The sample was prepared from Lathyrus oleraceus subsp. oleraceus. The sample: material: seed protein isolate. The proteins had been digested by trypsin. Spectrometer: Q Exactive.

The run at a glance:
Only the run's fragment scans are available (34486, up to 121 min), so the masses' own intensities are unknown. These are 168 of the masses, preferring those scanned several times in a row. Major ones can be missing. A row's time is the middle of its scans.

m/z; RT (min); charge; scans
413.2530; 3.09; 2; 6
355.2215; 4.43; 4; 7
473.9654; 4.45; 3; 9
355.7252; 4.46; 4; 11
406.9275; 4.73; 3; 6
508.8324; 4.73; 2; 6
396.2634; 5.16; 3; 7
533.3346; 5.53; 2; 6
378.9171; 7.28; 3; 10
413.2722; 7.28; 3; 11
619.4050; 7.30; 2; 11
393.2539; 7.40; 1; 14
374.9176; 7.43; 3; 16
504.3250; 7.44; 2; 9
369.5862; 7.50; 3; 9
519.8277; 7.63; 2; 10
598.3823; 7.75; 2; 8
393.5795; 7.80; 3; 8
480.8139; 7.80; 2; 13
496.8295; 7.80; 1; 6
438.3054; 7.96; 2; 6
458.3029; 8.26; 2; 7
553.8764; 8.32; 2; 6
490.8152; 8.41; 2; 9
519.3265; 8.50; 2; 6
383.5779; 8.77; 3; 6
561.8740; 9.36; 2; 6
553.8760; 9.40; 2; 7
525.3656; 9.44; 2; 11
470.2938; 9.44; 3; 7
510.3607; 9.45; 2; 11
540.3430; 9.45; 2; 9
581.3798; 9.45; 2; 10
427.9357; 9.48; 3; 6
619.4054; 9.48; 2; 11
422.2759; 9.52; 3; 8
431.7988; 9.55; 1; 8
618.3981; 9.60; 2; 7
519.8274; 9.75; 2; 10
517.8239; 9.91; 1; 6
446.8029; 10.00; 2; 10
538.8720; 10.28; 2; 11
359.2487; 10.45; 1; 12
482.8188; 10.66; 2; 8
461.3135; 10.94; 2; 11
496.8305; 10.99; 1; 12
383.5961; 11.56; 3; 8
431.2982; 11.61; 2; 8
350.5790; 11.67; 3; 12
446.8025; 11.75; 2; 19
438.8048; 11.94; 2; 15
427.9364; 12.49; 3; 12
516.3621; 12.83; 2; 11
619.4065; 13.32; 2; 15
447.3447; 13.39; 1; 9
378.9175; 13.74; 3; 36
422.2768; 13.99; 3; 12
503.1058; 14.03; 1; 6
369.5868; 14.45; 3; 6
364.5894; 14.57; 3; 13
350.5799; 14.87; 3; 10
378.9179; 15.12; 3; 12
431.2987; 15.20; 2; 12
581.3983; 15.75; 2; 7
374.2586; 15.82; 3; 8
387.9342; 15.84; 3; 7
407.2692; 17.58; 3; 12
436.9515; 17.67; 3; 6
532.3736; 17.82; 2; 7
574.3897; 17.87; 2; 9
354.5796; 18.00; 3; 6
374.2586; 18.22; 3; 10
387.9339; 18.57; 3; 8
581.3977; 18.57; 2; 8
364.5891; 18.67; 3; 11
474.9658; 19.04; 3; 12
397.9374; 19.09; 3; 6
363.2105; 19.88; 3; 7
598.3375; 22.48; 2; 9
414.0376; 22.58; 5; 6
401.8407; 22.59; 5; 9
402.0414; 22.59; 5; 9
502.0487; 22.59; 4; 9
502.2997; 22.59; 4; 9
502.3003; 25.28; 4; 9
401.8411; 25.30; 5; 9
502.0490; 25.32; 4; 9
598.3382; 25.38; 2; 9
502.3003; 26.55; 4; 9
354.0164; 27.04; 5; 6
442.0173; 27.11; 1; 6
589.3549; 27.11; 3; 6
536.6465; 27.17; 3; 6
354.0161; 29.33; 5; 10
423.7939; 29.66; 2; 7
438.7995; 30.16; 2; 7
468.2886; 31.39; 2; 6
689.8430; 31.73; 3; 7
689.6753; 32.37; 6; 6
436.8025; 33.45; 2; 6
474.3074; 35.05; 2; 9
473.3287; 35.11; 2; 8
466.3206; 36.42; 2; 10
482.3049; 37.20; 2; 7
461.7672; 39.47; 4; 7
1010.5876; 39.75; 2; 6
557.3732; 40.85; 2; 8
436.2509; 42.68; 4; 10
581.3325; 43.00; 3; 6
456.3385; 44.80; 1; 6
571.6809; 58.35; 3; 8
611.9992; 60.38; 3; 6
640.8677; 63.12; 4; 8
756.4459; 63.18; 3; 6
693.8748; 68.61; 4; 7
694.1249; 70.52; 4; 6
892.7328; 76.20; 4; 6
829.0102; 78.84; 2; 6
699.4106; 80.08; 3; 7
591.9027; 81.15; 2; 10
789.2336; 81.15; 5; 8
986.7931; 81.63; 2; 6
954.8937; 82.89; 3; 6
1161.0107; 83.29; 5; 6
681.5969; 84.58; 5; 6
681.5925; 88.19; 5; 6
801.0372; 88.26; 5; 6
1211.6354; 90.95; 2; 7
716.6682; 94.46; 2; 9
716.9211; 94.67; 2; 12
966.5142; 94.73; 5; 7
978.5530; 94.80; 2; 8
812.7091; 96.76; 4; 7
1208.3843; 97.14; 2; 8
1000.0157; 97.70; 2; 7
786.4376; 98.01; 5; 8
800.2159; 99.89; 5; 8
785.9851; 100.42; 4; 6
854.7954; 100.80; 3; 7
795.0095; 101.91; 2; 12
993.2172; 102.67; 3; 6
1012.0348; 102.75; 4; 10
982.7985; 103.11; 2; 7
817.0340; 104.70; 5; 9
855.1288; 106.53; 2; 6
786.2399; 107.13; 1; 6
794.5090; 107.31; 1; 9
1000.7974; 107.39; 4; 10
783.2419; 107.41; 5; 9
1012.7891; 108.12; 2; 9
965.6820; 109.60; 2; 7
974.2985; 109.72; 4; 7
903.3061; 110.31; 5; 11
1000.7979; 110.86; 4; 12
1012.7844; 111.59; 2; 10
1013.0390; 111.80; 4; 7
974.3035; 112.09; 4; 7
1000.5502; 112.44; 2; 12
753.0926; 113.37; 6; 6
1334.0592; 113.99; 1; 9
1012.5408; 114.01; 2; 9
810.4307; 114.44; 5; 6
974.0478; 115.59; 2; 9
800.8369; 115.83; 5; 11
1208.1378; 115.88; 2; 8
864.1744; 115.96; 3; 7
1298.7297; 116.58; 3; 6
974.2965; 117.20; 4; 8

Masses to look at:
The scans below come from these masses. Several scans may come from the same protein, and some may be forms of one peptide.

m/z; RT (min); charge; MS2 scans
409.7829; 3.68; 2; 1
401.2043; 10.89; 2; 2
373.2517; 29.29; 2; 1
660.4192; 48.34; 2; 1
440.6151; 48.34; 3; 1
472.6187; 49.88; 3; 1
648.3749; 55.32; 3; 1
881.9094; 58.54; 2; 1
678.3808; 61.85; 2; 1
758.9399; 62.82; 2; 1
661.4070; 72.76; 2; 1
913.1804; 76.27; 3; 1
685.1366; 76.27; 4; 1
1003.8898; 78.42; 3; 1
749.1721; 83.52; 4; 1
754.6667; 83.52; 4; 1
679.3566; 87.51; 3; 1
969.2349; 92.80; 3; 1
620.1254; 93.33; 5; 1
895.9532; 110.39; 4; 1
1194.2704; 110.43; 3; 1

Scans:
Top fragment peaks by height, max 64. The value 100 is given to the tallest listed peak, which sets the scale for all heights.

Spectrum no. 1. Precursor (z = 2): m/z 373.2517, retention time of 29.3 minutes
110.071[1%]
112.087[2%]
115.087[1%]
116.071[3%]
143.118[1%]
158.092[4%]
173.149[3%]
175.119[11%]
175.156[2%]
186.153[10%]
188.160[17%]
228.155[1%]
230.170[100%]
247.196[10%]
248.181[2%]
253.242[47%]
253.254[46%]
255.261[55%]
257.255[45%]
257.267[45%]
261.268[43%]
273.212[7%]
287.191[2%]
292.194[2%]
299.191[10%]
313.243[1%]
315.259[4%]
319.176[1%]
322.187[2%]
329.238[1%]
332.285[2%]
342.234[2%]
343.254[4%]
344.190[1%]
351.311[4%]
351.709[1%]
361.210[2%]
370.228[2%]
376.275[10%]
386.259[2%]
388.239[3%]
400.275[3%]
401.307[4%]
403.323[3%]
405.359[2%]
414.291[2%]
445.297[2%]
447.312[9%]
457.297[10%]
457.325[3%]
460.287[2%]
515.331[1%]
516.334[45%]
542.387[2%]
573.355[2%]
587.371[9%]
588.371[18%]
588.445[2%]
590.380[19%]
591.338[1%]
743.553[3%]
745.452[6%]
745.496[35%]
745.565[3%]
Match: not identified

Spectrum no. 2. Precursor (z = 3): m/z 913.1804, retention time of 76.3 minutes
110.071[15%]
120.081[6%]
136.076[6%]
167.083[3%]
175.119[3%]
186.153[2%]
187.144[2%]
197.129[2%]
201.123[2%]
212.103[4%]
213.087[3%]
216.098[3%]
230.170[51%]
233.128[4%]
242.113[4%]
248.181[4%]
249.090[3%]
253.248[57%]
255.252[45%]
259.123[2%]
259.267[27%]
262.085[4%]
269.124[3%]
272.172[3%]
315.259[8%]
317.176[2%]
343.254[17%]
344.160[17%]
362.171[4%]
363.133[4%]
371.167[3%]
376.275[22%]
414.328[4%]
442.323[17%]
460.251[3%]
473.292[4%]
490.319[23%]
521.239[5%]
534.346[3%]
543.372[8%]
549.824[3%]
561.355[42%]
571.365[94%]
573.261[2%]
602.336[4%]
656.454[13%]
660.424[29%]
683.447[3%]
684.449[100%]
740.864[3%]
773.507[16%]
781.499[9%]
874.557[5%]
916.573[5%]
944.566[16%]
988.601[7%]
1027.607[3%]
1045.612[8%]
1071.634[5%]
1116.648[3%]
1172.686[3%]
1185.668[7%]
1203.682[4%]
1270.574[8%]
Match: [TMT6plex]-LVEIPYTASLGQTM[Oxidation]NTLVANK[TMT6plex], very high
Ion assignments:
110.071[15%] n/a
120.081[6%] n/a
136.076[6%] immonium Y
167.083[3%] n/a
175.119[3%] n/a
186.153[2%] n/a
187.144[2%] n/a
197.129[2%] n/a
201.123[2%] SL internal
212.103[4%] n/a
213.087[3%] n/a
216.098[3%] NT internal
230.170[51%] intact tag
233.128[4%] n/a
242.113[4%] n/a
248.181[4%] n/a
249.090[3%] TM[Oxidation] internal
253.248[57%] n/a
255.252[45%] n/a
259.123[2%] n/a
259.267[27%] n/a
262.085[4%] M[Oxidation]N internal
269.124[3%] n/a
272.172[3%] n/a
315.259[8%] a1
317.176[2%] n/a
343.254[17%] b1
344.160[17%] PYT-H2O internal
362.171[4%] PYT internal
363.133[4%] TM[Oxidation]N internal
371.167[3%] n/a
376.275[22%] y1
414.328[4%] a2
442.323[17%] b2
460.251[3%] n/a
473.292[4%] y2-NH3
490.319[23%] y2
521.239[5%] n/a
534.346[3%] n/a
543.372[8%] a3
549.824[3%] n/a
561.355[42%] y3
571.365[94%] b3
573.261[2%] n/a
602.336[4%] n/a
656.454[13%] a4
660.424[29%] y4
683.447[3%] n/a
684.449[100%] b4
740.864[3%] n/a
773.507[16%] y5
781.499[9%] b5
874.557[5%] y6
916.573[5%] a6
944.566[16%] b6
988.601[7%] y7
1027.607[3%] b7-H2O
1045.612[8%] b7
1071.634[5%] y8-CH4SO
1116.648[3%] b8
1172.686[3%] y9-CH4SO
1185.668[7%] b9-H2O
1203.682[4%] b9
1270.574[8%] n/a

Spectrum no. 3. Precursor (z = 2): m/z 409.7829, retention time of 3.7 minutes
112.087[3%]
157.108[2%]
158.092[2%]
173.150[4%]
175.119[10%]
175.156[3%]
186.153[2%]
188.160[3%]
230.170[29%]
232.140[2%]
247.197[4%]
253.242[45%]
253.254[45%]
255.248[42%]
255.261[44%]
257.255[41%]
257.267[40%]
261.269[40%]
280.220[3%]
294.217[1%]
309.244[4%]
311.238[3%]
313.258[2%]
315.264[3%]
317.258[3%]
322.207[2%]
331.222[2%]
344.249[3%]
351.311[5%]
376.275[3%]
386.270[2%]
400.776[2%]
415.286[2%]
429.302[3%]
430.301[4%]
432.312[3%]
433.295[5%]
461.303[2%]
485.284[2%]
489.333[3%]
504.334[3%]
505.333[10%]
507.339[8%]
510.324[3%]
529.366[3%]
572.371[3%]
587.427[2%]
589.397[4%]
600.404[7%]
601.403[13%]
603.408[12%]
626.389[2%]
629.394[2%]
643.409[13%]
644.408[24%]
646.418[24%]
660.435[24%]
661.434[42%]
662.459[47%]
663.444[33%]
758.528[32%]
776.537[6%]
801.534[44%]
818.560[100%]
Match: unknown

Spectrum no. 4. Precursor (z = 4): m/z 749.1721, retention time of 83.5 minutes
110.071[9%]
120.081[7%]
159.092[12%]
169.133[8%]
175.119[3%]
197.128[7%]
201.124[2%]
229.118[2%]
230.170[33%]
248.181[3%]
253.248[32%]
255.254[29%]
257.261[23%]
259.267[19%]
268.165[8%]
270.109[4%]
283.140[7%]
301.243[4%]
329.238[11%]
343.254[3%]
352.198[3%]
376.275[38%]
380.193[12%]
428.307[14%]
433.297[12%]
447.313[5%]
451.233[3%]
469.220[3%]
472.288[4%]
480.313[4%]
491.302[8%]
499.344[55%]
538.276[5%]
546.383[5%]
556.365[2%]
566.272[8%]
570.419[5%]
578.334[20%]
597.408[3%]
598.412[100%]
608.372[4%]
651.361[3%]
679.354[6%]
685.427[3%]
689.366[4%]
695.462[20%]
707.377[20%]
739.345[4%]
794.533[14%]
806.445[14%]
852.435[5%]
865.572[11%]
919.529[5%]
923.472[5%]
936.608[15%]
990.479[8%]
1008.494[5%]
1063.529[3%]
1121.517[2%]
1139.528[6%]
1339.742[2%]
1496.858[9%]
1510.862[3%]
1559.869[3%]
Match: [TMT6plex]-VVAVPVAAPPGQWIGAGGSMIVESDK[TMT6plex], very high
Ion assignments:
110.071[9%] n/a
120.081[7%] n/a
159.092[12%] immonium W
169.133[8%] VP-CO internal
175.119[3%] n/a
197.128[7%] VP internal
201.124[2%] VE-CO internal
229.118[2%] VE internal
230.170[33%] intact tag
248.181[3%] n/a
253.248[32%] n/a
255.254[29%] n/a
257.261[23%] n/a
259.267[19%] n/a
268.165[8%] AVP internal
270.109[4%] n/a
283.140[7%] PGQ internal
301.243[4%] a1
329.238[11%] b1
343.254[3%] n/a
352.198[3%] n/a
376.275[38%] y1
380.193[12%] PPGQ internal
428.307[14%] b2
433.297[12%] n/a
447.313[5%] n/a
451.233[3%] n/a
469.220[3%] PGQW internal
472.288[4%] n/a
480.313[4%] n/a
491.302[8%] y2
499.344[55%] b3
538.276[5%] n/a
546.383[5%] n/a
556.365[2%] n/a
566.272[8%] PPGQW internal
570.419[5%] a4
578.334[20%] y3
597.408[3%] n/a
598.412[100%] b4
608.372[4%] n/a
651.361[3%] n/a
679.354[6%] PPGQWI internal
685.427[3%] n/a
689.366[4%] y4-H2O
695.462[20%] b5
707.377[20%] y4
739.345[4%] n/a
794.533[14%] b6
806.445[14%] y5
852.435[5%] n/a
865.572[11%] b7
919.529[5%] y6
923.472[5%] y16-H2O 2+
936.608[15%] b8
990.479[8%] n/a
1008.494[5%] n/a
1063.529[3%] n/a
1121.517[2%] n/a
1139.528[6%] n/a
1339.742[2%] n/a
1496.858[9%] n/a
1510.862[3%] n/a
1559.869[3%] n/a

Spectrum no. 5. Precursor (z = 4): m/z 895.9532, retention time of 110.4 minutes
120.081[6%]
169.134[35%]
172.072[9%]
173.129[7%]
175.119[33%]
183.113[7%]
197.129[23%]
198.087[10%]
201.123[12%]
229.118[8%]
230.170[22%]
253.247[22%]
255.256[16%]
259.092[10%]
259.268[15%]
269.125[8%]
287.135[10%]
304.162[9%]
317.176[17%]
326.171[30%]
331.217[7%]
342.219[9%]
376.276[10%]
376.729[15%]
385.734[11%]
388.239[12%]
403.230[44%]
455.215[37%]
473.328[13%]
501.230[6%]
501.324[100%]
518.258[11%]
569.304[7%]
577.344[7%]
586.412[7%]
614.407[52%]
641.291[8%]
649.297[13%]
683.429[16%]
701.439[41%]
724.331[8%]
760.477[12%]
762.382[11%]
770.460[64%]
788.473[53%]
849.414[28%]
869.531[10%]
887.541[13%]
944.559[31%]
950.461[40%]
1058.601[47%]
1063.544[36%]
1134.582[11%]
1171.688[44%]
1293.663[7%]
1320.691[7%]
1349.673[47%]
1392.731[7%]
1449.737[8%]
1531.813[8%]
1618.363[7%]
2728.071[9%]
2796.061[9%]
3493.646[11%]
Match: [+229.1629]-TGLISSVGNLC[+45.9877]APVEEWTVGGTALTSLMDVER, high
Ion assignments:
120.081[6%] n/a
169.134[35%] PV-CO internal
172.072[9%] GN internal
173.129[7%] IS-CO internal
175.119[33%] y1
183.113[7%] IS-H2O internal
197.129[23%] PV internal
198.087[10%] n/a
201.123[12%] IS internal
229.118[8%] VE internal
230.170[22%] intact tag
253.247[22%] n/a
255.256[16%] n/a
259.092[10%] EE internal
259.268[15%] n/a
269.125[8%] n/a
287.135[10%] y2-NH3
304.162[9%] y2
317.176[17%] n/a
326.171[30%] PVE internal
331.217[7%] b1
342.219[9%] n/a
376.276[10%] n/a
376.729[15%] n/a
385.734[11%] n/a
388.239[12%] b2
403.230[44%] y3
455.215[37%] PVEE internal
473.328[13%] a3
501.230[6%] y4-NH3
501.324[100%] b3
518.258[11%] y4
569.304[7%] n/a
577.344[7%] n/a
586.412[7%] a4
614.407[52%] b4
641.291[8%] PVEEW internal
649.297[13%] y5
683.429[16%] b5-H2O
701.439[41%] b5
724.331[8%] n/a
760.477[12%] a6
762.382[11%] y6
770.460[64%] b6-H2O
788.473[53%] b6
849.414[28%] y7
869.531[10%] b7-H2O
887.541[13%] b7
944.559[31%] b8
950.461[40%] y8
1058.601[47%] b9
1063.544[36%] y9
1134.582[11%] y10
1171.688[44%] b10
1293.663[7%] n/a
1320.691[7%] b11
1349.673[47%] y13
1392.731[7%] n/a
1449.737[8%] n/a
1531.813[8%] n/a
1618.363[7%] n/a
2728.071[9%] n/a
2796.061[9%] n/a
3493.646[11%] n/a

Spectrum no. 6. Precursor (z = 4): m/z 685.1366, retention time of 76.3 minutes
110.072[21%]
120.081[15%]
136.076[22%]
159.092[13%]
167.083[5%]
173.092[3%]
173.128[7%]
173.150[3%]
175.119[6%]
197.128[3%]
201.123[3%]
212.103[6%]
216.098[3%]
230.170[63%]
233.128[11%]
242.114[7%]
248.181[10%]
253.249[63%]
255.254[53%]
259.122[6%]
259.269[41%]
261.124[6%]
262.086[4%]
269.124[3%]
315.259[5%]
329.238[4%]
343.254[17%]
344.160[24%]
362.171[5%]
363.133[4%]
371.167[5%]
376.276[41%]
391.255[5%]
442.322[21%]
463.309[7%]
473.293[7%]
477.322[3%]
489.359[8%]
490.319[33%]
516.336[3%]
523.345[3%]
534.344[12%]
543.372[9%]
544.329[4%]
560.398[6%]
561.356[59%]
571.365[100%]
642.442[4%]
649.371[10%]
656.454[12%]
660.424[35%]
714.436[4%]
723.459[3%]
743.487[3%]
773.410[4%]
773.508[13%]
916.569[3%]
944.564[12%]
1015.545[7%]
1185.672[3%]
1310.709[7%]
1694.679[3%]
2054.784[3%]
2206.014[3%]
Same neutral mass as scan 2, at another charge and at about the same time. The peaks in common include scan 2's b2, b3, b6, y1, y2, y3, y4 and y5.
Match: [TMT6plex]-LVEIPYTASLGQTM[Oxidation]NTLVANK[TMT6plex], high
Ion assignments:
110.072[21%] n/a
120.081[15%] n/a
136.076[22%] immonium Y
159.092[13%] n/a
167.083[5%] n/a
173.092[3%] TA internal
173.128[7%] SL-CO internal
173.150[3%] n/a
175.119[6%] n/a
197.128[3%] n/a
201.123[3%] SL internal
212.103[6%] n/a
216.098[3%] NT internal
230.170[63%] intact tag
233.128[11%] PY-CO internal
242.114[7%] n/a
248.181[10%] n/a
253.249[63%] n/a
255.254[53%] n/a
259.122[6%] n/a
259.269[41%] n/a
261.124[6%] PY internal
262.086[4%] M[Oxidation]N internal
269.124[3%] n/a
315.259[5%] a1
329.238[4%] n/a
343.254[17%] b1
344.160[24%] PYT-H2O internal
362.171[5%] PYT internal
363.133[4%] TM[Oxidation]N internal
371.167[5%] n/a
376.276[41%] y1
391.255[5%] n/a
442.322[21%] b2
463.309[7%] n/a
473.293[7%] y2-NH3
477.322[3%] n/a
489.359[8%] n/a
490.319[33%] y2
516.336[3%] n/a
523.345[3%] n/a
534.344[12%] n/a
543.372[9%] a3
544.329[4%] y3-NH3
560.398[6%] n/a
561.356[59%] y3
571.365[100%] b3
642.442[4%] n/a
649.371[10%] n/a
656.454[12%] n/a
660.424[35%] y4
714.436[4%] n/a
723.459[3%] n/a
743.487[3%] n/a
773.410[4%] n/a
773.508[13%] y5
916.569[3%] a6
944.564[12%] b6
1015.545[7%] n/a
1185.672[3%] b9-H2O
1310.709[7%] n/a
1694.679[3%] n/a
2054.784[3%] n/a
2206.014[3%] n/a

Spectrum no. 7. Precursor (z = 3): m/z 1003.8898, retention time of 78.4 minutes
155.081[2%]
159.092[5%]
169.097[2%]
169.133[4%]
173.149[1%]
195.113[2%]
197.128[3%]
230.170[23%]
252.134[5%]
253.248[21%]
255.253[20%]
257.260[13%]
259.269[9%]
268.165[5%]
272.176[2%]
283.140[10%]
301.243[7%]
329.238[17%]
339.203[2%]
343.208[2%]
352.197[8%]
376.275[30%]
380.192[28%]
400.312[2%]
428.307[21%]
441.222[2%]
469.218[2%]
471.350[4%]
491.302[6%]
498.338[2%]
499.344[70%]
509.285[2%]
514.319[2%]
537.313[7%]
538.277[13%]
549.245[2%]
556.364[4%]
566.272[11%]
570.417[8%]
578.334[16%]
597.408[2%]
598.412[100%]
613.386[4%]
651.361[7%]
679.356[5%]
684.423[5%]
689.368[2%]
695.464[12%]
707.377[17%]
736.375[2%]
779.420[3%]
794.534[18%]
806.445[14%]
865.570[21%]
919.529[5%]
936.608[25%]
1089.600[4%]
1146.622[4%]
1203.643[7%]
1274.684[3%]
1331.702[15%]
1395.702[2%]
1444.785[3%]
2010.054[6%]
Compared with scan 4, this peptide measures about 15.99 Da heavier. The peaks in common include scan 4's b7, b8, y1, y2, y3, y4, y5 and y6.
Match: [TMT6plex]-VVAVPVAAPPGQWIGAGGSM[Oxidation]IVESDK[TMT6plex], very high
Ion assignments:
155.081[2%] PG internal
159.092[5%] immonium W
169.097[2%] AP internal
169.133[4%] VP-CO internal
173.149[1%] n/a
195.113[2%] PP internal
197.128[3%] VP internal
230.170[23%] intact tag
252.134[5%] PPG internal
253.248[21%] n/a
255.253[20%] n/a
257.260[13%] n/a
259.269[9%] n/a
268.165[5%] AVP internal
272.176[2%] n/a
283.140[10%] PGQ internal
301.243[7%] a1
329.238[17%] b1
339.203[2%] PVAA internal
343.208[2%] n/a
352.197[8%] n/a
376.275[30%] y1
380.192[28%] PPGQ internal
400.312[2%] a2
428.307[21%] b2
441.222[2%] n/a
469.218[2%] PGQW internal
471.350[4%] a3
491.302[6%] y2
498.338[2%] n/a
499.344[70%] b3
509.285[2%] n/a
514.319[2%] n/a
537.313[7%] n/a
538.277[13%] n/a
549.245[2%] n/a
556.364[4%] n/a
566.272[11%] PPGQW internal
570.417[8%] a4
578.334[16%] y3
597.408[2%] n/a
598.412[100%] b4
613.386[4%] n/a
651.361[7%] n/a
679.356[5%] PPGQWI internal
684.423[5%] n/a
689.368[2%] y4-H2O
695.464[12%] b5
707.377[17%] y4
736.375[2%] n/a
779.420[3%] n/a
794.534[18%] b6
806.445[14%] y5
865.570[21%] b7
919.529[5%] y6
936.608[25%] b8
1089.600[4%] y8-CH4SO
1146.622[4%] y9-CH4SO
1203.643[7%] y10-CH4SO
1274.684[3%] y11-CH4SO
1331.702[15%] y12-CH4SO
1395.702[2%] y12
1444.785[3%] y13-CH4SO
2010.054[6%] y18-CH4SO

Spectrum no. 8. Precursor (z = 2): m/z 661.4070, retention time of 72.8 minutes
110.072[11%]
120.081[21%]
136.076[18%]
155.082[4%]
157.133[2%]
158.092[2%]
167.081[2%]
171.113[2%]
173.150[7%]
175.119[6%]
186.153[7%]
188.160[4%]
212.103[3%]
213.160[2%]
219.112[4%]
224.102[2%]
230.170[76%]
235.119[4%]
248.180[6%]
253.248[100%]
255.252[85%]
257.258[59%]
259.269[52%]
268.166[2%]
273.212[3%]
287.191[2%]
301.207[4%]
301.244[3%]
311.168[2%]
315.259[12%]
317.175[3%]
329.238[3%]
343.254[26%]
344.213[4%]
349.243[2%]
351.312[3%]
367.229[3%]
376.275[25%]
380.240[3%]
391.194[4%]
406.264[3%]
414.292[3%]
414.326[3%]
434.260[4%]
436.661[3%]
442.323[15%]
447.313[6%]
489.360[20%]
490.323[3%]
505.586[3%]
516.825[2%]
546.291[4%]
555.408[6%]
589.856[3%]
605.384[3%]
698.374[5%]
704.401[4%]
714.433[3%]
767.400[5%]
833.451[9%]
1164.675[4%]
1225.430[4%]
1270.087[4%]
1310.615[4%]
Match: [+229.1629]-LVIC[+45.9877]EIK[+229.1629], high
Ion assignments:
110.072[11%] n/a
120.081[21%] n/a
136.076[18%] n/a
155.082[4%] n/a
157.133[2%] n/a
158.092[2%] n/a
167.081[2%] n/a
171.113[2%] n/a
173.150[7%] n/a
175.119[6%] n/a
186.153[7%] n/a
188.160[4%] n/a
212.103[3%] n/a
213.160[2%] n/a
219.112[4%] n/a
224.102[2%] n/a
230.170[76%] intact tag
235.119[4%] n/a
248.180[6%] n/a
253.248[100%] n/a
255.252[85%] n/a
257.258[59%] n/a
259.269[52%] n/a
268.166[2%] n/a
273.212[3%] n/a
287.191[2%] n/a
301.207[4%] n/a
301.244[3%] n/a
311.168[2%] n/a
315.259[12%] a1
317.175[3%] n/a
329.238[3%] n/a
343.254[26%] b1
344.213[4%] n/a
349.243[2%] n/a
351.312[3%] n/a
367.229[3%] n/a
376.275[25%] y1
380.240[3%] n/a
391.194[4%] n/a
406.264[3%] n/a
414.292[3%] n/a
414.326[3%] a2
434.260[4%] n/a
436.661[3%] n/a
442.323[15%] b2
447.313[6%] n/a
489.360[20%] y2
490.323[3%] n/a
505.586[3%] n/a
516.825[2%] n/a
546.291[4%] n/a
555.408[6%] b3
589.856[3%] n/a
605.384[3%] n/a
698.374[5%] n/a
704.401[4%] b4
714.433[3%] n/a
767.400[5%] y4
833.451[9%] b5
1164.675[4%] n/a
1225.430[4%] n/a
1270.087[4%] n/a
1310.615[4%] n/a

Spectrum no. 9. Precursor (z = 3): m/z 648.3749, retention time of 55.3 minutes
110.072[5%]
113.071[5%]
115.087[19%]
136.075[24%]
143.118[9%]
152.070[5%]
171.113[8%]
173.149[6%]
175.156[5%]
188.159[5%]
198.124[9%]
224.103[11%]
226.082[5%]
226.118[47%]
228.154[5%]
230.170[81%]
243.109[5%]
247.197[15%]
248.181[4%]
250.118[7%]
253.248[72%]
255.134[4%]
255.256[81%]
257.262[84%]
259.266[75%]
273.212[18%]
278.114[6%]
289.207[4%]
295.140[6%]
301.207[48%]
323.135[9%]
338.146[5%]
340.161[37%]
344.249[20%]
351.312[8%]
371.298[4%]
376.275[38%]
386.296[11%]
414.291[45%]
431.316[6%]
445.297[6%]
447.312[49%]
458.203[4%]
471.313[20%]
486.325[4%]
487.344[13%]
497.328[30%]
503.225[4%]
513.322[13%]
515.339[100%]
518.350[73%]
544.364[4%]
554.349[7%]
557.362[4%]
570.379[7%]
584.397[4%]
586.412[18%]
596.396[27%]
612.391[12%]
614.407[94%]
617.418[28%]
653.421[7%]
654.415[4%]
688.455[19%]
Match: not identified

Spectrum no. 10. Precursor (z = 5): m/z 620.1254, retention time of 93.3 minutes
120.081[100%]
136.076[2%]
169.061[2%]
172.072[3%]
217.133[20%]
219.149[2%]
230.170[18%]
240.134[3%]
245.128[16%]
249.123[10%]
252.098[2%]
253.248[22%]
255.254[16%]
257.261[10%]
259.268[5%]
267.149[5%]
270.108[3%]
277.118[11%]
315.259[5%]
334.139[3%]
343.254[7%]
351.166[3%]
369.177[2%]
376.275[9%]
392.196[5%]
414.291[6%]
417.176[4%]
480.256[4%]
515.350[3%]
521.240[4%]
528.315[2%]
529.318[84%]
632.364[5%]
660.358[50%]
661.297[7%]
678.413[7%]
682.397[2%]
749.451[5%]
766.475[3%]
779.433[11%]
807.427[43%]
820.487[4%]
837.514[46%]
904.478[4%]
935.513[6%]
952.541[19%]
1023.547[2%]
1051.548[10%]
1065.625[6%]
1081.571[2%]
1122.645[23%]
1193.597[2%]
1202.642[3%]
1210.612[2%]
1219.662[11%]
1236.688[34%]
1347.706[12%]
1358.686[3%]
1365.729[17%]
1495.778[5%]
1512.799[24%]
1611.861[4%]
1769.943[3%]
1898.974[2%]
Match: unassigned

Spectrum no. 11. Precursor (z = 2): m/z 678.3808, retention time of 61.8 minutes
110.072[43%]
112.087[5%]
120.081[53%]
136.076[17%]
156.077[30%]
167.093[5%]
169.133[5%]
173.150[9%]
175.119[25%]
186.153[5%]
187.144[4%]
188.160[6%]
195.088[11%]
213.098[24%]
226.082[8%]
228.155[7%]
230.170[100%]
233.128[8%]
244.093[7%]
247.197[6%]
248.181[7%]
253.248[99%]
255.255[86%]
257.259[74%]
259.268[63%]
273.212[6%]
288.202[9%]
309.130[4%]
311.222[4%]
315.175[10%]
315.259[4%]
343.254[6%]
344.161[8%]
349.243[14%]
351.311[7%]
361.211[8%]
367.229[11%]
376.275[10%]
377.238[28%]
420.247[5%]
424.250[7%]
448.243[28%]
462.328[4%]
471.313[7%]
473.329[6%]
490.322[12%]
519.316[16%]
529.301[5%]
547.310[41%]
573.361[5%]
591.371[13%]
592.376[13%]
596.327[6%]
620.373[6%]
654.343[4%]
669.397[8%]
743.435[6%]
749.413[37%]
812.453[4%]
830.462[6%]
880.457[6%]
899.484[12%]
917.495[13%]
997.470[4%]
Match: [TMT6plex]-MSVPVSSIIGH, very high
Ion assignments:
110.072[43%] immonium H
112.087[5%] n/a
120.081[53%] n/a
136.076[17%] n/a
156.077[30%] y1
167.093[5%] n/a
169.133[5%] n/a
173.150[9%] n/a
175.119[25%] n/a
186.153[5%] n/a
187.144[4%] n/a
188.160[6%] n/a
195.088[11%] y2-H2O
213.098[24%] y2
226.082[8%] n/a
228.155[7%] n/a
230.170[100%] intact tag
233.128[8%] n/a
244.093[7%] n/a
247.197[6%] n/a
248.181[7%] n/a
253.248[99%] n/a
255.255[86%] n/a
257.259[74%] n/a
259.268[63%] n/a
273.212[6%] n/a
288.202[9%] n/a
309.130[4%] n/a
311.222[4%] n/a
315.175[10%] n/a
315.259[4%] n/a
343.254[6%] n/a
344.161[8%] n/a
349.243[14%] n/a
351.311[7%] n/a
361.211[8%] b1
367.229[11%] n/a
376.275[10%] n/a
377.238[28%] n/a
420.247[5%] a2
424.250[7%] n/a
448.243[28%] b2
462.328[4%] n/a
471.313[7%] n/a
473.329[6%] n/a
490.322[12%] n/a
519.316[16%] a3
529.301[5%] b3-H2O
547.310[41%] b3
573.361[5%] n/a
591.371[13%] n/a
592.376[13%] n/a
596.327[6%] n/a
620.373[6%] n/a
654.343[4%] n/a
669.397[8%] n/a
743.435[6%] b5
749.413[37%] n/a
812.453[4%] b6-H2O
830.462[6%] b6
880.457[6%] n/a
899.484[12%] b7-H2O
917.495[13%] b7
997.470[4%] n/a

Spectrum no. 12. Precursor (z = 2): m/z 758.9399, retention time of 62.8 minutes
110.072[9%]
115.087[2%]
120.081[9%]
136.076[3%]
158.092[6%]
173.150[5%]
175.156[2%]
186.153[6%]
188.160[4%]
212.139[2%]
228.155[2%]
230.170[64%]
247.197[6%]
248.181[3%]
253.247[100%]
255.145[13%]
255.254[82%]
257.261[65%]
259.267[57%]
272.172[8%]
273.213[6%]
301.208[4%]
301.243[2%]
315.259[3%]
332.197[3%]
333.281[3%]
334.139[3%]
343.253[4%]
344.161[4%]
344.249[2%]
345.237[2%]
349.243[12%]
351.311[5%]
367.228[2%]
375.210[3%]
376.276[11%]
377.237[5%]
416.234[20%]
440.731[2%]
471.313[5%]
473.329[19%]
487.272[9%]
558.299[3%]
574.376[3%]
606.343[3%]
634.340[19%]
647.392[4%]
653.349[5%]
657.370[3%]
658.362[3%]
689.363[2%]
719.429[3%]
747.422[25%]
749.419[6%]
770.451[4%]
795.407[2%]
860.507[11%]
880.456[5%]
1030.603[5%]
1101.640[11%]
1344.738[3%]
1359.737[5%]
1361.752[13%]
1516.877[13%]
Match: [TMT6plex]-ADAFLLVGTQPR, very high
Ion assignments:
110.072[9%] n/a
115.087[2%] n/a
120.081[9%] immonium F
136.076[3%] n/a
158.092[6%] y1-NH3
173.150[5%] n/a
175.156[2%] n/a
186.153[6%] n/a
188.160[4%] n/a
212.139[2%] n/a
228.155[2%] n/a
230.170[64%] intact tag
247.197[6%] n/a
248.181[3%] n/a
253.247[100%] n/a
255.145[13%] y2-NH3
255.254[82%] n/a
257.261[65%] n/a
259.267[57%] n/a
272.172[8%] y2
273.213[6%] a1
301.208[4%] b1
301.243[2%] n/a
315.259[3%] n/a
332.197[3%] AFL internal
333.281[3%] n/a
334.139[3%] DAF internal
343.253[4%] n/a
344.161[4%] n/a
344.249[2%] n/a
345.237[2%] n/a
349.243[12%] n/a
351.311[5%] n/a
367.228[2%] n/a
375.210[3%] n/a
376.276[11%] n/a
377.237[5%] n/a
416.234[20%] b2
440.731[2%] n/a
471.313[5%] n/a
473.329[19%] n/a
487.272[9%] b3
558.299[3%] y5
574.376[3%] n/a
606.343[3%] a4
634.340[19%] b4
647.392[4%] n/a
653.349[5%] n/a
657.370[3%] y6
658.362[3%] n/a
689.363[2%] n/a
719.429[3%] a5
747.422[25%] b5
749.419[6%] n/a
770.451[4%] y7
795.407[2%] n/a
860.507[11%] b6
880.456[5%] n/a
1030.603[5%] y9
1101.640[11%] y10
1344.738[3%] n/a
1359.737[5%] n/a
1361.752[13%] n/a
1516.877[13%] precursor

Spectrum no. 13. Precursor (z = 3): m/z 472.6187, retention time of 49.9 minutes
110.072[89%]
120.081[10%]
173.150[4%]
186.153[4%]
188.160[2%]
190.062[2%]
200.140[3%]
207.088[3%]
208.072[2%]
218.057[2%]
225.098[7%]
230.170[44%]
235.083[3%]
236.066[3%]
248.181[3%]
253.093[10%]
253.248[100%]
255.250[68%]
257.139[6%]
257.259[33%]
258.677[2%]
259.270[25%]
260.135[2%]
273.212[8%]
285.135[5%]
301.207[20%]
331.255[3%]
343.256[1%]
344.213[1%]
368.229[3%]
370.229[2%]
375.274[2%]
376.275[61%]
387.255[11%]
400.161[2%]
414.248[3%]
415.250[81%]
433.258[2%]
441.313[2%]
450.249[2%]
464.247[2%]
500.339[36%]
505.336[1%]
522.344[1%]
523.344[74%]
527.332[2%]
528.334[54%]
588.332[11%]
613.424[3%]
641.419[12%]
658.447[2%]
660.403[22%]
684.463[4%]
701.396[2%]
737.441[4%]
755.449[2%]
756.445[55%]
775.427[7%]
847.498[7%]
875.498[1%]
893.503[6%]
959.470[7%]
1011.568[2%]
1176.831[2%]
Match: [TMT6plex]-ANLLDHFK[TMT6plex], very high
Ion assignments:
110.072[89%] immonium H
120.081[10%] immonium F
173.150[4%] n/a
186.153[4%] n/a
188.160[2%] n/a
190.062[2%] n/a
200.140[3%] n/a
207.088[3%] n/a
208.072[2%] n/a
218.057[2%] n/a
225.098[7%] DH-CO internal
230.170[44%] intact tag
235.083[3%] n/a
236.066[3%] n/a
248.181[3%] n/a
253.093[10%] DH internal
253.248[100%] n/a
255.250[68%] n/a
257.139[6%] HF-CO internal
257.259[33%] n/a
258.677[2%] n/a
259.270[25%] n/a
260.135[2%] n/a
273.212[8%] a1
285.135[5%] HF internal
301.207[20%] b1
331.255[3%] n/a
343.256[1%] n/a
344.213[1%] n/a
368.229[3%] n/a
370.229[2%] n/a
375.274[2%] n/a
376.275[61%] y1
387.255[11%] a2
400.161[2%] DHF internal
414.248[3%] n/a
415.250[81%] b2
433.258[2%] n/a
441.313[2%] n/a
450.249[2%] n/a
464.247[2%] n/a
500.339[36%] a3
505.336[1%] y2-H2O
522.344[1%] n/a
523.344[74%] y2
527.332[2%] n/a
528.334[54%] b3
588.332[11%] n/a
613.424[3%] a4
641.419[12%] b4
658.447[2%] n/a
660.403[22%] y3
684.463[4%] n/a
701.396[2%] n/a
737.441[4%] n/a
755.449[2%] n/a
756.445[55%] b5
775.427[7%] y4
847.498[7%] n/a
875.498[1%] b6-H2O
893.503[6%] b6
959.470[7%] n/a
1011.568[2%] n/a
1176.831[2%] n/a

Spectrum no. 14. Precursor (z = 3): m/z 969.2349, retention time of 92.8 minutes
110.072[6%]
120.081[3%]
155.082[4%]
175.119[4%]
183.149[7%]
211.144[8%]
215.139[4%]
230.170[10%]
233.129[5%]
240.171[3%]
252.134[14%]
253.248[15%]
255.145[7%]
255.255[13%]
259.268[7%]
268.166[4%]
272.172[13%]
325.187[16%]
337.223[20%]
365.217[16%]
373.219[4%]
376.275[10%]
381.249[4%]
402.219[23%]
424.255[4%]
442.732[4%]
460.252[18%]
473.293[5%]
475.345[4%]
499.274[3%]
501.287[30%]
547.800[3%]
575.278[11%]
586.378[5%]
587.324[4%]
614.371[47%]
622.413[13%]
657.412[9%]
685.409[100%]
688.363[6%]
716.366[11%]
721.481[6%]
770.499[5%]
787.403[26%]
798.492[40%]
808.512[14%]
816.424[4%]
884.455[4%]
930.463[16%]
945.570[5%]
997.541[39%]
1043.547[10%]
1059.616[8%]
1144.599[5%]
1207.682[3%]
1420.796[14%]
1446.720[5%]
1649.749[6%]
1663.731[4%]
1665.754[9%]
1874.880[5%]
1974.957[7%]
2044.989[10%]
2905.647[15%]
Match: [TMT6plex]-DIEEAPLPINVILSINHSVFVK[TMT6plex], very high
Ion assignments:
110.072[6%] immonium H
120.081[3%] immonium F
155.082[4%] n/a
175.119[4%] n/a
183.149[7%] n/a
211.144[8%] n/a
215.139[4%] n/a
230.170[10%] intact tag
233.129[5%] n/a
240.171[3%] n/a
252.134[14%] n/a
253.248[15%] n/a
255.145[7%] n/a
255.255[13%] n/a
259.268[7%] n/a
268.166[4%] n/a
272.172[13%] n/a
325.187[16%] PIN internal
337.223[20%] n/a
365.217[16%] n/a
373.219[4%] n/a
376.275[10%] y1
381.249[4%] n/a
402.219[23%] n/a
424.255[4%] PINV internal
442.732[4%] n/a
460.252[18%] n/a
473.293[5%] y6 2+
475.345[4%] y2
499.274[3%] n/a
501.287[30%] n/a
547.800[3%] n/a
575.278[11%] n/a
586.378[5%] n/a
587.324[4%] b3
614.371[47%] n/a
622.413[13%] y3
657.412[9%] n/a
685.409[100%] n/a
688.363[6%] n/a
716.366[11%] b4
721.481[6%] y4
770.499[5%] n/a
787.403[26%] b5
798.492[40%] n/a
808.512[14%] y5
816.424[4%] n/a
884.455[4%] b6
930.463[16%] n/a
945.570[5%] y6
997.541[39%] b7
1043.547[10%] n/a
1059.616[8%] y7
1144.599[5%] n/a
1207.682[3%] b9
1420.796[14%] b11
1446.720[5%] n/a
1649.749[6%] n/a
1663.731[4%] n/a
1665.754[9%] n/a
1874.880[5%] n/a
1974.957[7%] n/a
2044.989[10%] n/a
2905.647[15%] n/a

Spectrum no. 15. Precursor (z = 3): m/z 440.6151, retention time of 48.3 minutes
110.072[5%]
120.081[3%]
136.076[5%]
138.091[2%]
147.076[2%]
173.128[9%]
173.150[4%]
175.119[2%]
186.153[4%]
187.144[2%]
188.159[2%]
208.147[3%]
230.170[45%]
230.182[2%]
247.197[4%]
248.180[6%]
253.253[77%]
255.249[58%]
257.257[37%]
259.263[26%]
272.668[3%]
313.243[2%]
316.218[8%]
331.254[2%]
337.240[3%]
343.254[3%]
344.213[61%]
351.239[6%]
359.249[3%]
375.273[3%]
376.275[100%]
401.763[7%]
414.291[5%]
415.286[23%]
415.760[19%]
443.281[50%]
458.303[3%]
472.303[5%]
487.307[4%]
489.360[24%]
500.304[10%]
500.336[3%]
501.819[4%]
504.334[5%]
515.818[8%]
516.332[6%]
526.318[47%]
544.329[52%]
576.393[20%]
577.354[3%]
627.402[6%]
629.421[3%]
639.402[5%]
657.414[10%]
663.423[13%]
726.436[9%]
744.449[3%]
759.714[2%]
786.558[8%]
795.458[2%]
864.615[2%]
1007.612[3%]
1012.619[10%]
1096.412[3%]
Match: [TMT6plex]-NVTLSSIK[TMT6plex], very high
Ion assignments:
110.072[5%] n/a
120.081[3%] n/a
136.076[5%] n/a
138.091[2%] n/a
147.076[2%] n/a
173.128[9%] n/a
173.150[4%] n/a
175.119[2%] n/a
186.153[4%] n/a
187.144[2%] n/a
188.159[2%] n/a
208.147[3%] n/a
230.170[45%] intact tag
230.182[2%] n/a
247.197[4%] n/a
248.180[6%] n/a
253.253[77%] n/a
255.249[58%] n/a
257.257[37%] n/a
259.263[26%] n/a
272.668[3%] n/a
313.243[2%] n/a
316.218[8%] a1
331.254[2%] n/a
337.240[3%] n/a
343.254[3%] n/a
344.213[61%] b1
351.239[6%] n/a
359.249[3%] y1-NH3
375.273[3%] n/a
376.275[100%] y1
401.763[7%] n/a
414.291[5%] n/a
415.286[23%] a2
415.760[19%] n/a
443.281[50%] b2
458.303[3%] n/a
472.303[5%] n/a
487.307[4%] n/a
489.360[24%] y2
500.304[10%] n/a
500.336[3%] n/a
501.819[4%] n/a
504.334[5%] n/a
515.818[8%] n/a
516.332[6%] a3
526.318[47%] b3-H2O
544.329[52%] b3
576.393[20%] y3
577.354[3%] n/a
627.402[6%] n/a
629.421[3%] a4
639.402[5%] b4-H2O
657.414[10%] b4
663.423[13%] y4
726.436[9%] b5-H2O
744.449[3%] b5
759.714[2%] n/a
786.558[8%] n/a
795.458[2%] n/a
864.615[2%] n/a
1007.612[3%] n/a
1012.619[10%] n/a
1096.412[3%] n/a

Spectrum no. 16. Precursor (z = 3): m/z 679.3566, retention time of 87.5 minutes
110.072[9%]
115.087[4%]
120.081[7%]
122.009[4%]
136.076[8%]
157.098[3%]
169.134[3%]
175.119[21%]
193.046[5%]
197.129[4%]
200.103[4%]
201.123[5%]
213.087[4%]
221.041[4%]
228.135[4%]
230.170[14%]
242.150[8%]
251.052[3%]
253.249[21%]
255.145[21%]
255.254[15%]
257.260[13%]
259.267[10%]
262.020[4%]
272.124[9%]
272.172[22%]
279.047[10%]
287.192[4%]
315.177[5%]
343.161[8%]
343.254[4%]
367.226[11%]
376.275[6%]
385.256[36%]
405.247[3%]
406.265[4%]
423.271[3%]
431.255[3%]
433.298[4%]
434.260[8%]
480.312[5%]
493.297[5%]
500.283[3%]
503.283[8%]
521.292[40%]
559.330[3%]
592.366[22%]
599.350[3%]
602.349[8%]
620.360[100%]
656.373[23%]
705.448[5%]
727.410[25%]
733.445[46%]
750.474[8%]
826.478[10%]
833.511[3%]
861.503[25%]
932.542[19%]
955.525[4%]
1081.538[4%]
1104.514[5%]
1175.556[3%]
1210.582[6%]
Match: [+229.1629]-GFSVLQAC[+45.9877]EVAGVDIPR, high
Ion assignments:
110.072[9%] n/a
115.087[4%] n/a
120.081[7%] immonium F
122.009[4%] n/a
136.076[8%] n/a
157.098[3%] GV internal
169.134[3%] n/a
175.119[21%] y1
193.046[5%] AC[+45.9877]-CO internal
197.129[4%] n/a
200.103[4%] QA internal
201.123[5%] n/a
213.087[4%] n/a
221.041[4%] AC[+45.9877] internal
228.135[4%] VAG internal
230.170[14%] intact tag
242.150[8%] LQ internal
251.052[3%] C[+45.9877]E-CO internal
253.249[21%] n/a
255.145[21%] y2-NH3
255.254[15%] n/a
257.260[13%] n/a
259.267[10%] n/a
262.020[4%] n/a
272.124[9%] GVD internal
272.172[22%] y2
279.047[10%] C[+45.9877]E internal
287.192[4%] b1
315.177[5%] n/a
343.161[8%] AGVD internal
343.254[4%] n/a
367.226[11%] n/a
376.275[6%] n/a
385.256[36%] y3
405.247[3%] n/a
406.265[4%] a2
423.271[3%] n/a
431.255[3%] n/a
433.298[4%] n/a
434.260[8%] b2
480.312[5%] n/a
493.297[5%] a3
500.283[3%] y4
503.283[8%] b3-H2O
521.292[40%] b3
559.330[3%] n/a
592.366[22%] a4
599.350[3%] y5
602.349[8%] b4-H2O
620.360[100%] b4
656.373[23%] y6
705.448[5%] a5
727.410[25%] y7
733.445[46%] b5
750.474[8%] n/a
826.478[10%] y8
833.511[3%] a6
861.503[25%] b6
932.542[19%] b7
955.525[4%] y9
1081.538[4%] b8
1104.514[5%] y10
1175.556[3%] y11
1210.582[6%] b9

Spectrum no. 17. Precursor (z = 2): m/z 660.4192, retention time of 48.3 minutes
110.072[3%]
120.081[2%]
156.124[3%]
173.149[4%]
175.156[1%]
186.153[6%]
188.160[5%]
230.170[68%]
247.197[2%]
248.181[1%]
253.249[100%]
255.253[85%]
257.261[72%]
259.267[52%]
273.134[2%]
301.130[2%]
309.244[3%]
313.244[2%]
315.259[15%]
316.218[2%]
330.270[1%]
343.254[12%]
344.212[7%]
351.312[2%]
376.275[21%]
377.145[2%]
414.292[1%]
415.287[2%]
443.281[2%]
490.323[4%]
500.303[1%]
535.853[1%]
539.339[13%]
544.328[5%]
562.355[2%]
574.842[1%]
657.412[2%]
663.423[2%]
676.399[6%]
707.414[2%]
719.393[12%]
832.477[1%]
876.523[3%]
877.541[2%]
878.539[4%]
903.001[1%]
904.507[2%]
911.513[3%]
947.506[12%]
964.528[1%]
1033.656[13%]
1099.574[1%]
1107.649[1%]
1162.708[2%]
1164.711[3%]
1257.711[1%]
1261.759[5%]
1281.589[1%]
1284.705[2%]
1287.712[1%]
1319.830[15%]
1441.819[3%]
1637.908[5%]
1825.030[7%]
The same neutral mass as scan 15, in a different charge state and at about the same time. The peaks in common include that scan's b1, b2, b3, b4, y1 and y4.
Match: [TMT6plex]-NVTLSSIK[TMT6plex], high
Ion assignments:
110.072[3%] n/a
120.081[2%] n/a
156.124[3%] n/a
173.149[4%] n/a
175.156[1%] n/a
186.153[6%] n/a
188.160[5%] n/a
230.170[68%] intact tag
247.197[2%] n/a
248.181[1%] n/a
253.249[100%] n/a
255.253[85%] n/a
257.261[72%] n/a
259.267[52%] n/a
273.134[2%] n/a
301.130[2%] n/a
309.244[3%] n/a
313.244[2%] n/a
315.259[15%] n/a
316.218[2%] a1
330.270[1%] n/a
343.254[12%] n/a
344.212[7%] b1
351.312[2%] n/a
376.275[21%] y1
377.145[2%] n/a
414.292[1%] n/a
415.287[2%] a2
443.281[2%] b2
490.323[4%] n/a
500.303[1%] n/a
535.853[1%] n/a
539.339[13%] n/a
544.328[5%] b3
562.355[2%] n/a
574.842[1%] n/a
657.412[2%] b4
663.423[2%] y4
676.399[6%] n/a
707.414[2%] n/a
719.393[12%] n/a
832.477[1%] n/a
876.523[3%] n/a
877.541[2%] n/a
878.539[4%] n/a
903.001[1%] n/a
904.507[2%] n/a
911.513[3%] n/a
947.506[12%] n/a
964.528[1%] n/a
1033.656[13%] n/a
1099.574[1%] n/a
1107.649[1%] n/a
1162.708[2%] n/a
1164.711[3%] n/a
1257.711[1%] n/a
1261.759[5%] n/a
1281.589[1%] n/a
1284.705[2%] n/a
1287.712[1%] n/a
1319.830[15%] precursor
1441.819[3%] n/a
1637.908[5%] n/a
1825.030[7%] n/a
Probable co-eluting peptide: [TMT6plex]-LFGGDIDK[TMT6plex]HYK[TMT6plex], 3+, precursor 660.72. Ions: 490.32 b2, 539.34 y2, 676.40 y3, 719.39 b5, 832.48 b6, 947.51 b7, 1033.66 y4, 1261.76 y6, 1441.82 b9, 1637.91 y10

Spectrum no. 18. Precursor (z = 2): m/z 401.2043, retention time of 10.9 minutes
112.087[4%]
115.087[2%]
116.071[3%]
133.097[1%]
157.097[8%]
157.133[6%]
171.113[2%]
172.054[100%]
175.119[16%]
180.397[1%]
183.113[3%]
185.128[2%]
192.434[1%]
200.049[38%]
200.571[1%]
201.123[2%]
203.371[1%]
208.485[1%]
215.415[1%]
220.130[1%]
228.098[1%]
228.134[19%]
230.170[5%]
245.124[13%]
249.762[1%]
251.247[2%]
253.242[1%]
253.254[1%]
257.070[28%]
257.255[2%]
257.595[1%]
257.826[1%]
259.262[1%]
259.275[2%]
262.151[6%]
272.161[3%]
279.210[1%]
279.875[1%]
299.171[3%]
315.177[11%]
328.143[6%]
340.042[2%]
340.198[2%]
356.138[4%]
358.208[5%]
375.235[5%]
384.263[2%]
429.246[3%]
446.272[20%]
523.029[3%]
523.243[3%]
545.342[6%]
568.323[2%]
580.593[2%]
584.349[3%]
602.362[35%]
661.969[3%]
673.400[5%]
Match: not identified

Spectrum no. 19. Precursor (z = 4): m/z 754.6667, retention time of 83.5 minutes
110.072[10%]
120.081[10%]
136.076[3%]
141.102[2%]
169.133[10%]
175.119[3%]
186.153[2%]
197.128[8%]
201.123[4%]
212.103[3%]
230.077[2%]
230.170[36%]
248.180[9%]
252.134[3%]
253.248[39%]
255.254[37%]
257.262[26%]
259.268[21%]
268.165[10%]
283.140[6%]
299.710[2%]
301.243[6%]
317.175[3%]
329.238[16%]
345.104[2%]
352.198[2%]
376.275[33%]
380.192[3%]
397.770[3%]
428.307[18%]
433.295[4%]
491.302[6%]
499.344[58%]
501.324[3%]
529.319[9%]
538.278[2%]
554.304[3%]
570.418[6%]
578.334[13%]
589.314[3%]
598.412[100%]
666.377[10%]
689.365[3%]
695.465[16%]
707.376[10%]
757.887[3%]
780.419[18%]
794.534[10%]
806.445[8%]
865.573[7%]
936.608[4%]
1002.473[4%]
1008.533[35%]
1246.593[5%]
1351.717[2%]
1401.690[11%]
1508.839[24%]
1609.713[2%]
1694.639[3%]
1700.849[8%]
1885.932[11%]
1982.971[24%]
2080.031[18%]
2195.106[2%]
Match: unassigned

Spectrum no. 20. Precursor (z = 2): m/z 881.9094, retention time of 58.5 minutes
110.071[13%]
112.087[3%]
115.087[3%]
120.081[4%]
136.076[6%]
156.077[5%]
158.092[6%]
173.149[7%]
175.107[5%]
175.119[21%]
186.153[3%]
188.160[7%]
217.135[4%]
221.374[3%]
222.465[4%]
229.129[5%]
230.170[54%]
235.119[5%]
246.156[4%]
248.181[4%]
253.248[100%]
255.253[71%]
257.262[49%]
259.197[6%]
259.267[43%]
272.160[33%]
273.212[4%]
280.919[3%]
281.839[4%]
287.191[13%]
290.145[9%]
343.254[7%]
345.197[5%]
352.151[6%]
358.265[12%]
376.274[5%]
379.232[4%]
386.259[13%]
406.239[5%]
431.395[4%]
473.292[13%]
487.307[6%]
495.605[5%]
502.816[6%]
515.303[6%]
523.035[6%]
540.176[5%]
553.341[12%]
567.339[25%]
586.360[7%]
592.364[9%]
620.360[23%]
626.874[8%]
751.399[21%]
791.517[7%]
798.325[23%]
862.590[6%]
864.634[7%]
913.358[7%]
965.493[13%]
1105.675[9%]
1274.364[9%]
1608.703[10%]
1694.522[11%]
Match: [+229.1629]-GVSFMVDNC[+45.9877]STTAR, high
Ion assignments:
110.071[13%] n/a
112.087[3%] immonium R-NH3
115.087[3%] n/a
120.081[4%] immonium F
136.076[6%] n/a
156.077[5%] n/a
158.092[6%] y1-NH3
173.149[7%] n/a
175.107[5%] n/a
175.119[21%] y1
186.153[3%] n/a
188.160[7%] n/a
217.135[4%] n/a
221.374[3%] n/a
222.465[4%] n/a
229.129[5%] y2-NH3
230.170[54%] intact tag
235.119[5%] n/a
246.156[4%] y2
248.181[4%] n/a
253.248[100%] n/a
255.253[71%] n/a
257.262[49%] n/a
259.197[6%] a1
259.267[43%] n/a
272.160[33%] n/a
273.212[4%] n/a
280.919[3%] n/a
281.839[4%] n/a
287.191[13%] b1
290.145[9%] n/a
343.254[7%] n/a
345.197[5%] n/a
352.151[6%] n/a
358.265[12%] a2
376.274[5%] n/a
379.232[4%] n/a
386.259[13%] b2
406.239[5%] n/a
431.395[4%] n/a
473.292[13%] b3
487.307[6%] n/a
495.605[5%] n/a
502.816[6%] n/a
515.303[6%] n/a
523.035[6%] n/a
540.176[5%] n/a
553.341[12%] n/a
567.339[25%] n/a
586.360[7%] n/a
592.364[9%] a4
620.360[23%] b4
626.874[8%] n/a
751.399[21%] b5
791.517[7%] n/a
798.325[23%] y7
862.590[6%] n/a
864.634[7%] n/a
913.358[7%] y8
965.493[13%] b7
1105.675[9%] n/a
1274.364[9%] n/a
1608.703[10%] n/a
1694.522[11%] n/a

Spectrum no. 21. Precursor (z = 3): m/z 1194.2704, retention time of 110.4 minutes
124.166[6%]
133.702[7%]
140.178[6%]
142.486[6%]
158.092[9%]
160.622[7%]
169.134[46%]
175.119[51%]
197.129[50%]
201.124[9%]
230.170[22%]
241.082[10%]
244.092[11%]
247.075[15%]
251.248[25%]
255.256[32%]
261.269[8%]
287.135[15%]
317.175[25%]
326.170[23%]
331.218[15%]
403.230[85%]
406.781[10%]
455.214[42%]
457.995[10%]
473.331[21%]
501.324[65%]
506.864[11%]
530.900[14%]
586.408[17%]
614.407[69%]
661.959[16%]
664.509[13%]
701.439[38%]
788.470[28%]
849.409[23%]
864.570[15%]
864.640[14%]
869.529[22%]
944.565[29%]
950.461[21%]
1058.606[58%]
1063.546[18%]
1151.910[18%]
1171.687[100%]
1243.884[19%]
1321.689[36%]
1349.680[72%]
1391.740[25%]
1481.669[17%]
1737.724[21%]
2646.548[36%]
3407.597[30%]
The same neutral mass as scan 5, in a different charge state and at about the same time. Shared peaks include that scan's b9, b10, y1, y3, y7, y8, y9 and y13.
Match: [+229.1629]-TGLISSVGNLC[+45.9877]APVEEWTVGGTALTSLMDVER, high
Ion assignments:
124.166[6%] n/a
133.702[7%] n/a
140.178[6%] n/a
142.486[6%] n/a
158.092[9%] y1-NH3
160.622[7%] n/a
169.134[46%] PV-CO internal
175.119[51%] y1
197.129[50%] PV internal
201.124[9%] IS internal
230.170[22%] intact tag
241.082[10%] n/a
244.092[11%] n/a
247.075[15%] MD internal
251.248[25%] n/a
255.256[32%] n/a
261.269[8%] n/a
287.135[15%] y2-NH3
317.175[25%] n/a
326.170[23%] PVE internal
331.218[15%] b1
403.230[85%] y3
406.781[10%] n/a
455.214[42%] PVEE internal
457.995[10%] n/a
473.331[21%] a3
501.324[65%] b3
506.864[11%] n/a
530.900[14%] n/a
586.408[17%] n/a
614.407[69%] b4
661.959[16%] n/a
664.509[13%] n/a
701.439[38%] b5
788.470[28%] b6
849.409[23%] y7
864.570[15%] n/a
864.640[14%] n/a
869.529[22%] b7-H2O
944.565[29%] b8
950.461[21%] y8
1058.606[58%] b9
1063.546[18%] y9
1151.910[18%] n/a
1171.687[100%] b10
1243.884[19%] n/a
1321.689[36%] n/a
1349.680[72%] y13
1391.740[25%] n/a
1481.669[17%] n/a
1737.724[21%] n/a
2646.548[36%] n/a
3407.597[30%] n/a

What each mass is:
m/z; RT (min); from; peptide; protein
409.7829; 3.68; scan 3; not assigned; -
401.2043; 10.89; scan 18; not assigned; -
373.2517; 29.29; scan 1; not assigned; -
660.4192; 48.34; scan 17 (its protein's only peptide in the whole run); [TMT6plex]-NVTLSSIK[TMT6plex]; Acetyltransferase component of pyruvate dehydrogenase complex (A0A9D5AXP6) (rests on one peptide)
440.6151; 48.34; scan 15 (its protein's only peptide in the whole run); [TMT6plex]-NVTLSSIK[TMT6plex]; Acetyltransferase component of pyruvate dehydrogenase complex (A0A9D5AXP6) (rests on one peptide)
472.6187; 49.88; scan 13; [TMT6plex]-ANLLDHFK[TMT6plex]; Variant 3, Phenylcoumaran benzylic ether reductase Betv6 (A0A9D5A9G6)
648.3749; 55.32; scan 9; not assigned; -
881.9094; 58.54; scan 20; [+229.1629]-GVSFMVDNC[+45.9877]STTAR; PGAAIR
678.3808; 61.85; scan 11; [TMT6plex]-MSVPVSSIIGH; CBS domain-containing protein (A0A9D4X4N2)
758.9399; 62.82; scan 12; [TMT6plex]-ADAFLLVGTQPR; NADH dehydrogenase [ubiquinone] iron-sulfur protein 1, mitochondrial (A0A9D4WSZ6)
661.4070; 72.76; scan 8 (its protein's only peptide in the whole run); [+229.1629]-LVIC[+45.9877]EIK[+229.1629]; CS domain-containing protein (A0A9D5A1N9) (rests on one peptide)
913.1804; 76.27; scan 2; [TMT6plex]-LVEIPYTASLGQTM[Oxidation]NTLVANK[TMT6plex]; CBS domain-containing protein (A0A9D4X4N2)
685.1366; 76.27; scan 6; [TMT6plex]-LVEIPYTASLGQTM[Oxidation]NTLVANK[TMT6plex]; CBS domain-containing protein (A0A9D4X4N2)
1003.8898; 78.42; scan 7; [TMT6plex]-VVAVPVAAPPGQWIGAGGSM[Oxidation]IVESDK[TMT6plex]; CBS domain-containing protein (A0A9D4X4N2)
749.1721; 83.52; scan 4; [TMT6plex]-VVAVPVAAPPGQWIGAGGSMIVESDK[TMT6plex]; CBS domain-containing protein (A0A9D4X4N2)
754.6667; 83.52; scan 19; not assigned; -
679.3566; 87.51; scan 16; [+229.1629]-GFSVLQAC[+45.9877]EVAGVDIPR; NADH dehydrogenase [ubiquinone] iron-sulfur protein 1, mitochondrial (A0A9D4WSZ6)
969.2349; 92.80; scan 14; [TMT6plex]-DIEEAPLPINVILSINHSVFVK[TMT6plex]; Variant 3, Phenylcoumaran benzylic ether reductase Betv6 (A0A9D5A9G6)
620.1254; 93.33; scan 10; not assigned; -
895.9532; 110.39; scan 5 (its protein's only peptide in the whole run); [+229.1629]-TGLISSVGNLC[+45.9877]APVEEWTVGGTALTSLMDVER; PFP-BETA (rests on one peptide)
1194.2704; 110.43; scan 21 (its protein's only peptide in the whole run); [+229.1629]-TGLISSVGNLC[+45.9877]APVEEWTVGGTALTSLMDVER; PFP-BETA (rests on one peptide)

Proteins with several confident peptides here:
- Scans 2, 4, 6, 7 and 11: 3 peptides of CBS domain-containing protein (KIW84_058323, A0A9D4X4N2). These scans cover residues 37-83 and 125-135 of its 387 residues.
- Scans 12 and 16: 2 peptides of NADH dehydrogenase [ubiquinone] iron-sulfur protein 1, mitochondrial (KIW84_053522, A0A9D4WSZ6). These scans cover residues 90-106 and 439-450 of its 747 residues.
- Scans 13 and 14: 2 peptides of Variant 3, Phenylcoumaran benzylic ether reductase Betv6 (KIW84_050533, A0A9D5A9G6). These scans cover residues 46-53 and 253-274 of its 310 residues.